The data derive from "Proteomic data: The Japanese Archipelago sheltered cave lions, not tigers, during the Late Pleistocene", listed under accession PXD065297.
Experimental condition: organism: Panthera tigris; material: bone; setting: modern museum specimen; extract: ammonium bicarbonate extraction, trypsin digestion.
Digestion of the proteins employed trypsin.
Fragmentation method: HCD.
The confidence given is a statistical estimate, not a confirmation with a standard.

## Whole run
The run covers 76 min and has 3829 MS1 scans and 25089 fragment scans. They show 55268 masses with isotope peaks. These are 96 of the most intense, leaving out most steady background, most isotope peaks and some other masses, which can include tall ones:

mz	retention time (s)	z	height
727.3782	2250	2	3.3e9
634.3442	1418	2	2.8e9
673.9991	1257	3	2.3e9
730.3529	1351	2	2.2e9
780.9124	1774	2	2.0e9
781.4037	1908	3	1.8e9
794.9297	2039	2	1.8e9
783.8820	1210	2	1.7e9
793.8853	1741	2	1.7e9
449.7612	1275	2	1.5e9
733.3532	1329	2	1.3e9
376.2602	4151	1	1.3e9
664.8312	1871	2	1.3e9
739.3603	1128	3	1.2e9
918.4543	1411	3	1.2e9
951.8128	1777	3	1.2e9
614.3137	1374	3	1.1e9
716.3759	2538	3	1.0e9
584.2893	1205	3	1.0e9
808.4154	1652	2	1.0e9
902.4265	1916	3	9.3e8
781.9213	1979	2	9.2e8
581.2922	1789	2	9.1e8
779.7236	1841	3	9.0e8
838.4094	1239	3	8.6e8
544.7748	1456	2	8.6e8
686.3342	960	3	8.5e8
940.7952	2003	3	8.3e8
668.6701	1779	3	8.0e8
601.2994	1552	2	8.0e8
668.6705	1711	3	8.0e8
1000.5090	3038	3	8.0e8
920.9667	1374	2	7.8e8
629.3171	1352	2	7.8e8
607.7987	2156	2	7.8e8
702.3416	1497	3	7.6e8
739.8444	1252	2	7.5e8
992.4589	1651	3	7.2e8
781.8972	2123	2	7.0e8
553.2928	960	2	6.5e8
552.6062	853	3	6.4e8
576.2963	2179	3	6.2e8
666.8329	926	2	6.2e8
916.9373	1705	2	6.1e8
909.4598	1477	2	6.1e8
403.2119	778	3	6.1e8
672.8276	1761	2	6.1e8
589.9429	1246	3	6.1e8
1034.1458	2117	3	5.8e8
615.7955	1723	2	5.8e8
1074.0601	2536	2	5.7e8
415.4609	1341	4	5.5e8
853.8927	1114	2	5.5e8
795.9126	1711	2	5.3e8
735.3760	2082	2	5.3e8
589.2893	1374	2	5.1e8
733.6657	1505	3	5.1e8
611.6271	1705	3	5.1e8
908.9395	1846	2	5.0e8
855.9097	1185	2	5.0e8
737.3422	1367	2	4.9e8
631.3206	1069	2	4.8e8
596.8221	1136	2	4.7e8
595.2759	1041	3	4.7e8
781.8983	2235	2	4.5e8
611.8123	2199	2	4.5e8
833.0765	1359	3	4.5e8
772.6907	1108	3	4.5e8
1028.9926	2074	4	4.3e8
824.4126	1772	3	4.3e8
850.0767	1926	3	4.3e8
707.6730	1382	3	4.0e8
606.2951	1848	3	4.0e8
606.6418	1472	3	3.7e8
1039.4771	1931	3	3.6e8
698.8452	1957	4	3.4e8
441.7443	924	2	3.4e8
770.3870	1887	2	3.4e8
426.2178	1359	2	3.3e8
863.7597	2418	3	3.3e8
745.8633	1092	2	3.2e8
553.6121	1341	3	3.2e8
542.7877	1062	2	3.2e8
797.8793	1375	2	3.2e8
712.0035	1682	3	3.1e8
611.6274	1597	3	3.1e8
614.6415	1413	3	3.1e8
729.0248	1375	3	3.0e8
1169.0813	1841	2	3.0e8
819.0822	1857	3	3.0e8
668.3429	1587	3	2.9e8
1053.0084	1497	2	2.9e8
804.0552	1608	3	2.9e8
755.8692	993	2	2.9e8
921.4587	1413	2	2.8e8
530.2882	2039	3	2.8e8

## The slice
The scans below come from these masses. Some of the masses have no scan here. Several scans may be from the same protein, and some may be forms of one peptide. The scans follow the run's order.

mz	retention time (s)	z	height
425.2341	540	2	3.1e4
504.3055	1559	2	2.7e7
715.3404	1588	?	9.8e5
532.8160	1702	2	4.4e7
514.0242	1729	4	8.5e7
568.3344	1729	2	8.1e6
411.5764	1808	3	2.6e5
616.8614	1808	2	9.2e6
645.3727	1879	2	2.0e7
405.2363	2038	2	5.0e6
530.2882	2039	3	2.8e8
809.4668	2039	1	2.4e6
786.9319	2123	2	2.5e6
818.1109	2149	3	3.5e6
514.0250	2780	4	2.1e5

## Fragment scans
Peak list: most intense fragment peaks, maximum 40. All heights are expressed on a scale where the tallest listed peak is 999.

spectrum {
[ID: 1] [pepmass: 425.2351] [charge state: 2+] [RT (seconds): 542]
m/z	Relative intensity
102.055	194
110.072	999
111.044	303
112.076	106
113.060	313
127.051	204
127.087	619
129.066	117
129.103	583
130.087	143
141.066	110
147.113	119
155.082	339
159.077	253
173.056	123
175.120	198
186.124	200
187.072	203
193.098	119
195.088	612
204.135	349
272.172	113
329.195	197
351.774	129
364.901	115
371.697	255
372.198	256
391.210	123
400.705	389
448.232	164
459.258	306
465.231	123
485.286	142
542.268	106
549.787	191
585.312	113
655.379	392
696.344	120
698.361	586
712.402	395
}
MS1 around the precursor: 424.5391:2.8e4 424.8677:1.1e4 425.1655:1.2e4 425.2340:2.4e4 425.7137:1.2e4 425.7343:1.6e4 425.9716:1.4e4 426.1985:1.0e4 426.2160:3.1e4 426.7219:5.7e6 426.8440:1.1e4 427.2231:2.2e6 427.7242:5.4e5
Annotation: {"147.113": "y1 +K", "204.135": "y2 +G", "459.258": "y5 +GPT", "655.379": "y7 +PV", "712.402": "y8 +G", "195.088": "b2 +HG", "391.210": "b4 +PV", "448.232": "b5 +G", "129.103": "y1-H2O", "130.087": "y1-NH3", "186.124": "y2-H2O", "110.072": "imm. H"}
Putative peptide: HGPVGPTGK (near certain)
Source protein: Collagen type I alpha 2 chain (COL1A2, A0A8C8XMR9, Panthera leo)

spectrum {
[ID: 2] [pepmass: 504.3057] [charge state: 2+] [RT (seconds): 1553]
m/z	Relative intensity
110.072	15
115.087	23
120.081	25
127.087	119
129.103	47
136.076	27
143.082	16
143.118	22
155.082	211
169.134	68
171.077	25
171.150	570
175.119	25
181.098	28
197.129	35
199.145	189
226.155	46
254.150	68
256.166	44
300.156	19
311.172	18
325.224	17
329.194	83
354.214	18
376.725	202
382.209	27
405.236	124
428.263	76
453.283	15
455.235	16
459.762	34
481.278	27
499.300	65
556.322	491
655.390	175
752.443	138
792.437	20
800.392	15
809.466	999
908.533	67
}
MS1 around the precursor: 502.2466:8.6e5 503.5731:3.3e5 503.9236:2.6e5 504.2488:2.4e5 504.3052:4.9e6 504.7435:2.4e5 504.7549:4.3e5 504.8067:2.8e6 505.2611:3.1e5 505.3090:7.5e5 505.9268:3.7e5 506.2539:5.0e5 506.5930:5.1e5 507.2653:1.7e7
Annotation: {"175.119": "y1 +R", "329.194": "y3 +GP", "428.263": "y4 +V", "499.300": "y5 +A", "556.322": "y6 +G", "655.390": "y7 +V", "752.443": "y8 +P", "376.725": "y8(2+)", "809.466": "y9 +G", "405.236": "y9(2+)", "908.533": "y10 +V", "199.145": "b2 +VV", "256.166": "b3 +G", "792.437": "y9-NH3", "171.150": "a2", "127.087": "internal-GP-CO", "155.082": "internal-GP", "169.134": "internal-PV-CO", "197.129": "internal-PV", "254.150": "internal-VGP", "311.172": "internal-GPVG", "481.278": "internal-PVGAVG"}
Putative peptide: VVGPVGAVGPR (near certain)
Source protein: Collagen type I alpha 2 chain (COL1A2, A0A8C8XMR9, Panthera leo)

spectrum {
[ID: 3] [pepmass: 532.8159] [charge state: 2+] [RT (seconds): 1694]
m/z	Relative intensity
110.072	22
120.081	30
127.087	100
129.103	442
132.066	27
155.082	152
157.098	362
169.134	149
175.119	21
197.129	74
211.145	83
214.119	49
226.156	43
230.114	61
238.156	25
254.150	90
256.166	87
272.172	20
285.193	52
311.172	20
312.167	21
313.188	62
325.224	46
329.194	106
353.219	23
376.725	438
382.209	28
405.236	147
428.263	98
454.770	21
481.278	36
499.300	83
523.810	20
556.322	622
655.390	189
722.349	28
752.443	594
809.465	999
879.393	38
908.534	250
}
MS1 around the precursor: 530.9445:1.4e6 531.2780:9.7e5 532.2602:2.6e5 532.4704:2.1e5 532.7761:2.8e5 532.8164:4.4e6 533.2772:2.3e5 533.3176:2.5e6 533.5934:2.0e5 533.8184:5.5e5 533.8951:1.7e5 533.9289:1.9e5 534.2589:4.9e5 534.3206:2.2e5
Relative to scan 2, the neutral mass is about 57.02 Da heavier. Recurring here: scan 2's y5, y6, y7, y8, y8(2+), y9, y9(2+) and y10. Moved by the same mass: that scan's b2 to 256.166 (b3 here), b3 to 313.188 (b4 here).
Annotation: {"175.119": "y1 +R", "272.172": "y2 +P", "329.194": "y3 +G", "428.263": "y4 +V", "499.300": "y5 +A", "556.322": "y6 +G", "655.390": "y7 +V", "752.443": "y8 +P", "376.725": "y8(2+)", "809.465": "y9 +G", "405.236": "y9(2+)", "908.534": "y10 +V", "454.770": "y10(2+)", "157.098": "b2 +GV", "256.166": "b3 +V", "313.188": "b4 +G", "312.167": "y3-NH3", "238.156": "b3-H2O", "129.103": "a2", "285.193": "a4", "523.810": "precursor-H2O(2+)", "127.087": "internal-GP-CO", "155.082": "internal-GP", "169.134": "internal-PV-CO", "197.129": "internal-PV", "254.150": "internal-VGP", "311.172": "internal-GPVG", "353.219": "internal-VVGP", "481.278": "internal-PVGAVG"}
Putative peptide: GVVGPVGAVGPR (near certain)
Source protein: Collagen type I alpha 2 chain (COL1A2, A0A8C8XMR9, Panthera leo)

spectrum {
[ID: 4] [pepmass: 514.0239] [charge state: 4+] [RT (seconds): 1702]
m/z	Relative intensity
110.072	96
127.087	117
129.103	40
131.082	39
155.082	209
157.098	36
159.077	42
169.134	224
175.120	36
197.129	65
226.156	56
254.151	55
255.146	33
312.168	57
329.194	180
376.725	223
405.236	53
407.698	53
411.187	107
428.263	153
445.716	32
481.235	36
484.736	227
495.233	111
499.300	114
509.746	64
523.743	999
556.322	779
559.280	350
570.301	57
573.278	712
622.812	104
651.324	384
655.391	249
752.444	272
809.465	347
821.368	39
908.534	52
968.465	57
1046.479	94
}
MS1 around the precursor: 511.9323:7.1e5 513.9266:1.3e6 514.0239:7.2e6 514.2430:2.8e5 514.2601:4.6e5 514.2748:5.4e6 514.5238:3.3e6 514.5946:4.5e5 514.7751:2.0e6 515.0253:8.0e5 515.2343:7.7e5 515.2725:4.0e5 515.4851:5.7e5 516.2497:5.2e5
Compared with scan 3, this peptide measures about 988.45 Da heavier. Recurring here: that scan's y5, y6, y7, y8, y8(2+), y9, y9(2+) and y10.
Annotation: {"175.120": "y1 +R", "329.194": "y3 +GP", "428.263": "y4 +V", "499.300": "y5 +A", "556.322": "y6 +G", "655.391": "y7 +V", "752.444": "y8 +P", "376.725": "y8(2+)", "809.465": "y9 +G", "405.236": "y9(2+)", "908.534": "y10 +V", "821.368": "b8", "411.187": "b8(2+)", "495.233": "b10(2+) +PA", "1046.479": "b11 +G", "523.743": "b11(2+)", "573.278": "b12(2+) +V", "622.812": "b13(2+) +V", "651.324": "b14(2+) +G", "255.146": "y2-NH3", "312.168": "y3-NH3", "127.087": "internal-GP-CO", "129.103": "internal-GV-CO", "155.082": "internal-GP", "157.098": "internal-GV", "169.134": "internal-PV-CO", "197.129": "internal-PV", "254.151": "internal-VGP", "110.072": "imm. H"}
Putative peptide: HGNRGEP[Oxidation]GPAGVVGPVGAVGPR (likely)
Source protein: Collagen type I alpha 2 chain (COL1A2, A0A8C8XMR9, Panthera leo), if the peptide is right

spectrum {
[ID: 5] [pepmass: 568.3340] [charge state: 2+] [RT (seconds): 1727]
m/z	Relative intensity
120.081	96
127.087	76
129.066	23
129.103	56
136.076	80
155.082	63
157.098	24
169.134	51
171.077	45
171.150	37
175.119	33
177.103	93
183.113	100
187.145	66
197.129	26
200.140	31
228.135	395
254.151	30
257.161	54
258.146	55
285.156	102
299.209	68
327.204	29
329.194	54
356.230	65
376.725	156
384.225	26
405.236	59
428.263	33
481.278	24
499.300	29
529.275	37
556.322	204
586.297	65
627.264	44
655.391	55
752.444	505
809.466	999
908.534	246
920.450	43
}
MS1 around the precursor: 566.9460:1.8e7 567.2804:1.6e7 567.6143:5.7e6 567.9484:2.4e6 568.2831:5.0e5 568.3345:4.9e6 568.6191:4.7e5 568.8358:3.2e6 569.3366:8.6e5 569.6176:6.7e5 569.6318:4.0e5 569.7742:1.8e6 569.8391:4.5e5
Compared with scan 3, the neutral mass is about 71.04 Da heavier. The peaks in common include scan 3's y5, y6, y7, y8, y8(2+), y9, y9(2+) and y10. Moved by the same mass: that scan's b2 to 228.135 (b3 here), b3 to 327.204 (b4 here), b4 to 384.225 (b5 here).
Annotation: {"175.119": "y1 +R", "329.194": "y3 +GP", "428.263": "y4 +V", "499.300": "y5 +A", "556.322": "y6 +G", "655.391": "y7 +V", "752.444": "y8 +P", "376.725": "y8(2+)", "809.466": "y9 +G", "405.236": "y9(2+)", "908.534": "y10 +V", "129.066": "b2 +AG", "228.135": "b3 +V", "327.204": "b4 +V", "384.225": "b5 +G", "481.278": "b6 +P", "200.140": "a3", "299.209": "a4", "356.230": "a5", "127.087": "internal-GP-CO", "129.103": "internal-GV-CO", "155.082": "internal-GP", "157.098": "internal-GV", "169.134": "internal-PV-CO", "197.129": "internal-PV", "254.151": "internal-VGP", "285.156": "internal-GAVG"}
Putative peptide: AGVVGPVGAVGPR (near certain)
Source protein: Collagen type I alpha 2 chain (COL1A2, A0A8C8XMR9, Panthera leo)

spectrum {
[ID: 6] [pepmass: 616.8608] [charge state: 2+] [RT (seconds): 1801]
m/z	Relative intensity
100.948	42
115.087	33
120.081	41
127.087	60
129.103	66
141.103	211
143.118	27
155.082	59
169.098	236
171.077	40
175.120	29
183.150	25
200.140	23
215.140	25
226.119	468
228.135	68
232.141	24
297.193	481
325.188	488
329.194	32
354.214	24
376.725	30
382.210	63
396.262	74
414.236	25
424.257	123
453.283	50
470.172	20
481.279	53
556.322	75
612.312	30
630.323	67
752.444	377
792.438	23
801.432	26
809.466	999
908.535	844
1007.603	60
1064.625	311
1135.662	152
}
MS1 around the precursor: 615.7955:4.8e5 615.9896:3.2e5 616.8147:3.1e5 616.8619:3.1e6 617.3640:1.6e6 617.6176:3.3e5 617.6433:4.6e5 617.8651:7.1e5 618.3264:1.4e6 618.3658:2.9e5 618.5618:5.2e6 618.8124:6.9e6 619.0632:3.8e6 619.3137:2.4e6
Relative to scan 5, the neutral mass is about 97.05 Da heavier. Shared peaks include that scan's y1, y3, y6, y8, y8(2+), y9 and y10. Moved by the same mass: that scan's b2 to 226.119 (b3 here), b3 to 325.188 (b4 here), b4 to 424.257 (b5 here), b5 to 481.279 (b6 here).
Annotation: {"175.120": "y1 +R", "329.194": "y3 +GP", "556.322": "y6 +GAV", "752.444": "y8 +PV", "376.725": "y8(2+)", "809.466": "y9 +G", "908.535": "y10 +V", "1007.603": "y11 +V", "1064.625": "y12 +G", "1135.662": "y13 +A", "169.098": "b2 +PA", "226.119": "b3 +G", "325.188": "b4 +V", "424.257": "b5 +V", "481.279": "b6 +G", "792.438": "y9-NH3", "141.103": "a2", "297.193": "a4", "396.262": "a5", "453.283": "a6", "127.087": "internal-GP-CO", "155.082": "internal-GP", "228.135": "internal-AGV"}
Putative peptide: PAGVVGPVGAVGPR (near certain)
Source protein: Collagen type I alpha 2 chain (COL1A2, A0A8C8XMR9, Panthera leo)

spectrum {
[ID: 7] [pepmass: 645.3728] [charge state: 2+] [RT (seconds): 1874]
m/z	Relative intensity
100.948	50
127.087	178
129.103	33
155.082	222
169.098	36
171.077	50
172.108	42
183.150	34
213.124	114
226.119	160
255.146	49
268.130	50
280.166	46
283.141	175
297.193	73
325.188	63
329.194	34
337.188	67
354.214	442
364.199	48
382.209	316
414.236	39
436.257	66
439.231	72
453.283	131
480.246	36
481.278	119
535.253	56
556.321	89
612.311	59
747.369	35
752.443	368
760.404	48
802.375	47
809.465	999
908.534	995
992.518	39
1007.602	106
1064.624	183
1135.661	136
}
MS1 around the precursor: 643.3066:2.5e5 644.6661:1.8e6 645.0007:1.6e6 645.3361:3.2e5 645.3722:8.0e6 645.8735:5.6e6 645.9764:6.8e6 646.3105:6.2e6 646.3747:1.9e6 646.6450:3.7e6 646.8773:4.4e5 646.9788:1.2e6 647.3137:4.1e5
Compared with scan 6, the neutral mass is about 57.02 Da heavier. Recurring here: that scan's y3, y6, y8, y9, y10, y11, y12 and y13. Moved by the same mass: scan 6's b2 to 226.119 (b3 here), b3 to 283.141 (b4 here), b4 to 382.209 (b5 here), b5 to 481.278 (b6 here).
Annotation: {"329.194": "y3 +GPR", "556.321": "y6 +GAV", "752.443": "y8 +PV", "809.465": "y9 +G", "908.534": "y10 +V", "1007.602": "y11 +V", "1064.624": "y12 +G", "1135.661": "y13 +A", "155.082": "b2 +GP", "226.119": "b3 +A", "283.141": "b4 +G", "382.209": "b5 +V", "481.278": "b6 +V", "255.146": "y2-NH3", "364.199": "b5-H2O", "127.087": "a2", "354.214": "a5", "453.283": "a6", "169.098": "internal-PA", "325.188": "internal-PAGV"}
Putative peptide: GPAGVVGPVGAVGPR (near certain)
Source protein: Collagen type I alpha 2 chain (COL1A2, A0A8C8XMR9, Panthera leo)

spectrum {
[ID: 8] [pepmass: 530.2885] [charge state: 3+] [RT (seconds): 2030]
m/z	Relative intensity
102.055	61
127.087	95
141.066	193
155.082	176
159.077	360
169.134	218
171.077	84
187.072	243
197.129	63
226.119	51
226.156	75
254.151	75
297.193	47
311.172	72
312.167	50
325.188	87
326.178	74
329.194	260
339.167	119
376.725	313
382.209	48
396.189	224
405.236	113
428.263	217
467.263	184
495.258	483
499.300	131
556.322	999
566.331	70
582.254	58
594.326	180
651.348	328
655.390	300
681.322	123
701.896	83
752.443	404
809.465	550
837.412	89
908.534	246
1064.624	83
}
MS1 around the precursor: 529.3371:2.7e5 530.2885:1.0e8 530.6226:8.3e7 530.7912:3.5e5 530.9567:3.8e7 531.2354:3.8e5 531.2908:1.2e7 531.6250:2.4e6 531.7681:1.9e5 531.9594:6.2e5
Against scan 7, the neutral mass is about 299.11 Da heavier. The peaks in common include scan 7's y3, y6, y8, y9, y10 and y12. Shifted by that mass: scan 7's b4 to 582.254 (b7 here), b5 to 681.322 (b8 here).
Annotation: {"329.194": "y3 +GPR", "428.263": "y4 +V", "499.300": "y5 +A", "556.322": "y6 +G", "655.390": "y7 +V", "752.443": "y8 +P", "376.725": "y8(2+)", "809.465": "y9 +G", "405.236": "y9(2+)", "908.534": "y10 +V", "1064.624": "y12 +GV", "701.896": "y16(2+)", "187.072": "b2 +GE", "582.254": "b7", "681.322": "b8 +V", "837.412": "b10 +VG", "312.167": "y3-NH3", "159.077": "a2", "127.087": "internal-GP-CO", "155.082": "internal-GP", "169.134": "internal-PV-CO", "171.077": "internal-P[Oxidation]G", "197.129": "internal-PV", "226.119": "internal-GPA", "254.151": "internal-VGP", "311.172": "internal-GPVG", "325.188": "internal-PAGV", "339.167": "internal-P[Oxidation]GPA", "396.189": "internal-P[Oxidation]GPAG", "495.258": "internal-P[Oxidation]GPAGV", "102.055": "imm. E"}
Putative peptide: GEP[Oxidation]GPAGVVGPVGAVGPR (likely); alternatively GEPGP[Oxidation]AGVVGPVGAVGPR (long shot)
The fragments leave the site open.
Source protein: Collagen type I alpha 2 chain (COL1A2, A0A8C8XMR9, Panthera leo), if the peptide is right

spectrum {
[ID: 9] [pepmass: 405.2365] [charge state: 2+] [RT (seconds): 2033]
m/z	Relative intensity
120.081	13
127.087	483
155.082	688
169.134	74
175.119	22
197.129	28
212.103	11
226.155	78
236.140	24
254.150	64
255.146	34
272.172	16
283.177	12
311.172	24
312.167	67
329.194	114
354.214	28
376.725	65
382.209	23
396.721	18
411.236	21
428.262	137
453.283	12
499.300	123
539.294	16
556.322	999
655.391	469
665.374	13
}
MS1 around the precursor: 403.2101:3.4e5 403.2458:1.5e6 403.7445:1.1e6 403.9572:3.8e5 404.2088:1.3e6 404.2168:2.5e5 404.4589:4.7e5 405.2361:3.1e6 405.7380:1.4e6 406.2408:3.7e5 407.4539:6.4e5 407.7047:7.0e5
Against scan 2, this peptide measures about 198.14 Da lighter. Shared peaks include that scan's y1, y3, y4, y5, y6, y7 and y8(2+).
Annotation: {"175.119": "y1 +R", "272.172": "y2 +P", "329.194": "y3 +G", "428.262": "y4 +V", "499.300": "y5 +A", "556.322": "y6 +G", "655.391": "y7 +V", "376.725": "y8(2+) +P", "155.082": "b2 +GP", "254.150": "b3 +V", "311.172": "b4 +G", "382.209": "b5 +A", "255.146": "y2-NH3", "312.167": "y3-NH3", "411.236": "y4-NH3", "539.294": "y6-NH3", "236.140": "b3-H2O", "127.087": "a2", "226.155": "a3", "283.177": "a4", "354.214": "a5", "396.721": "precursor-NH3(2+)", "169.134": "internal-PV-CO", "197.129": "internal-PV"}
Putative peptide: GPVGAVGPR (near certain)
Source protein: Collagen type I alpha 2 chain (COL1A2, A0A8C8XMR9, Panthera leo)

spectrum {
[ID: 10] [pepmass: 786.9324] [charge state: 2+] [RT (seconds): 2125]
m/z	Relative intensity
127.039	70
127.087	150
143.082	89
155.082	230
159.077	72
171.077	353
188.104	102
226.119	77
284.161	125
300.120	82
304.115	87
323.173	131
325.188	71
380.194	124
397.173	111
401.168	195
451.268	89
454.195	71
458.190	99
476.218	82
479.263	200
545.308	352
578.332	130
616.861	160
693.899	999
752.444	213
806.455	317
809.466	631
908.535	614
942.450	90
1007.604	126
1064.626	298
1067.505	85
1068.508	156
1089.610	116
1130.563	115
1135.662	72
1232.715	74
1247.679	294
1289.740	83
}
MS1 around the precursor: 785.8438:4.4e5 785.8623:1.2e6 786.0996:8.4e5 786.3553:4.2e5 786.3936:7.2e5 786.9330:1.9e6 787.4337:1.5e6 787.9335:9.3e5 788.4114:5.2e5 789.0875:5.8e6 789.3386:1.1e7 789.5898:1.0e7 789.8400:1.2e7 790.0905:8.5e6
Against scan 7, this peptide measures about 283.12 Da heavier. Recurring here: scan 7's y8, y9, y10, y11, y12 and y13.
Annotation: {"752.444": "y8", "809.466": "y9 +G", "908.535": "y10 +V", "1007.604": "y11 +V", "1064.626": "y12 +G", "1135.662": "y13 +A", "1232.715": "y14 +P", "616.861": "y14(2+)", "1289.740": "y15 +G", "693.899": "y16(2+) +P", "159.077": "a2", "127.087": "internal-PG-CO", "155.082": "internal-PG", "226.119": "internal-GPA", "323.173": "internal-PGPA", "325.188": "internal-PAGV", "380.194": "internal-PGPAG", "479.263": "internal-PGPAGV"}
Putative peptide: GEPGPAGVVGPVGAVGPR (near certain)
Source protein: Collagen type I alpha 2 chain (COL1A2, A0A8C8XMR9, Panthera leo)

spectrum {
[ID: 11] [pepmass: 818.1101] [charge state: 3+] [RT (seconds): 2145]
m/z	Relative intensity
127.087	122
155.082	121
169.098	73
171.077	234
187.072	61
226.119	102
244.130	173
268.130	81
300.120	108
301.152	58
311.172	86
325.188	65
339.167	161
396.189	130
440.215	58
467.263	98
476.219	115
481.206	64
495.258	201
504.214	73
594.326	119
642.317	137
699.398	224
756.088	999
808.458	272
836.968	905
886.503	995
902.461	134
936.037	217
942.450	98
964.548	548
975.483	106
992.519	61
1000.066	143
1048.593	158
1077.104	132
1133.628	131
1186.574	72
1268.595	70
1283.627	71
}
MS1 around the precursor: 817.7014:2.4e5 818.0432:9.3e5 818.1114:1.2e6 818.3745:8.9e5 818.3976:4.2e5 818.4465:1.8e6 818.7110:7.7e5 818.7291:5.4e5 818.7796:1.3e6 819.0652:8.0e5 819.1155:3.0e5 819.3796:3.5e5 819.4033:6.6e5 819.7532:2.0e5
Annotation: {"808.458": "y17(2+)", "836.968": "y18(2+) +G", "886.503": "y19(2+) +V", "936.037": "y20(2+) +V", "964.548": "y21(2+) +G", "1000.066": "y22(2+) +A", "1048.593": "y23(2+) +P", "1077.104": "y24(2+) +G", "1133.628": "y25(2+) +P[Oxidation]", "756.088": "y25(3+)", "187.072": "b2 +GE", "300.120": "b3 +P[Oxidation]", "127.087": "internal-GP-CO", "155.082": "internal-GP", "169.098": "internal-PA", "171.077": "internal-P[Oxidation]G", "226.119": "internal-PQ", "268.130": "internal-P[Oxidation]GP", "311.172": "internal-GPVG", "325.188": "internal-PAGV", "339.167": "internal-P[Oxidation]GPA", "396.189": "internal-P[Oxidation]GPAG", "495.258": "internal-P[Oxidation]GPAGV"}
Putative peptide: GEP[Oxidation]GPAGVVGPVGAVGPRGPTGPQGIR (toss-up)
Source protein: Collagen type I alpha 2 chain (COL1A2, A0A8C8XMR9, Panthera leo), if the peptide is right

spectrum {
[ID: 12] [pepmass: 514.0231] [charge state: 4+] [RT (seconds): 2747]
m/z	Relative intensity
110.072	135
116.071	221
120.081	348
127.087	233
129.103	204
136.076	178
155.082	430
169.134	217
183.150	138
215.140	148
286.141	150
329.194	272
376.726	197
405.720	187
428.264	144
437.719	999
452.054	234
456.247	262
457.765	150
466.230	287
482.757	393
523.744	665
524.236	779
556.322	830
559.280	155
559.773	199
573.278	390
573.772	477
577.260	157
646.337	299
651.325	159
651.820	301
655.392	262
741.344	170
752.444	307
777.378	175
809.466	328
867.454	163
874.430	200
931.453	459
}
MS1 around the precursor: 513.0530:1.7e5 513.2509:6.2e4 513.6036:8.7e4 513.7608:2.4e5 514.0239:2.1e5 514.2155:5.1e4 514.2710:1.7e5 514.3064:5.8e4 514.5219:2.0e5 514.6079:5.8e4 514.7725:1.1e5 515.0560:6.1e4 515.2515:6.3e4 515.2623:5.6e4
Annotation: {"329.194": "y3 +GPR", "428.264": "y4 +V", "556.322": "y6 +GA", "655.392": "y7 +V", "752.444": "y8 +P", "376.726": "y8(2+)", "809.466": "y9 +G", "523.744": "b11(2+)", "573.278": "b12(2+) +V", "651.325": "b14(2+) +VG", "110.072": "imm. H"}
Putative peptide: HGNRGEP[Oxidation]GPAGVVGPVGAVGPR (long shot)
Source protein: Collagen type I alpha 2 chain (COL1A2, A0A8C8XMR9, Panthera leo), if the peptide is right

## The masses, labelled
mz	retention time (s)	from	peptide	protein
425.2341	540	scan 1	HGPVGPTGK	COL1A2
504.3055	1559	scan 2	VVGPVGAVGPR	COL1A2
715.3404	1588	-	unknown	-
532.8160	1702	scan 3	GVVGPVGAVGPR	COL1A2
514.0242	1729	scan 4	HGNRGEP[Oxidation]GPAGVVGPVGAVGPR (uncertain)	COL1A2, if the peptide is right
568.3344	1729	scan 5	AGVVGPVGAVGPR	COL1A2
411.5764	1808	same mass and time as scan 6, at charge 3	PAGVVGPVGAVGPR	COL1A2
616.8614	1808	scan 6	PAGVVGPVGAVGPR	COL1A2
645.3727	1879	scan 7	GPAGVVGPVGAVGPR	COL1A2
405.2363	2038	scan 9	GPVGAVGPR	COL1A2
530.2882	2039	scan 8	GEP[Oxidation]GPAGVVGPVGAVGPR (uncertain)	COL1A2, if the peptide is right
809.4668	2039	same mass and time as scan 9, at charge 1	GPVGAVGPR	COL1A2
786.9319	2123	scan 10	GEPGPAGVVGPVGAVGPR	COL1A2
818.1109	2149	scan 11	GEP[Oxidation]GPAGVVGPVGAVGPRGPTGPQGIR (only a guess)	COL1A2, if the peptide is right
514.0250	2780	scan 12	HGNRGEP[Oxidation]GPAGVVGPVGAVGPR (only a guess)	COL1A2, if the peptide is right

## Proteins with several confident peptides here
- Scans 1, 2, 3, 5, 6, 7, 9 and 10: 8 peptides of Collagen type I alpha 2 chain (COL1A2, A0A8C8XMR9, Panthera leo). These scans cover residues 967-975 and 980-997 of its 1367 residues. Scans 4, 8, 11 and 12 may belong here too.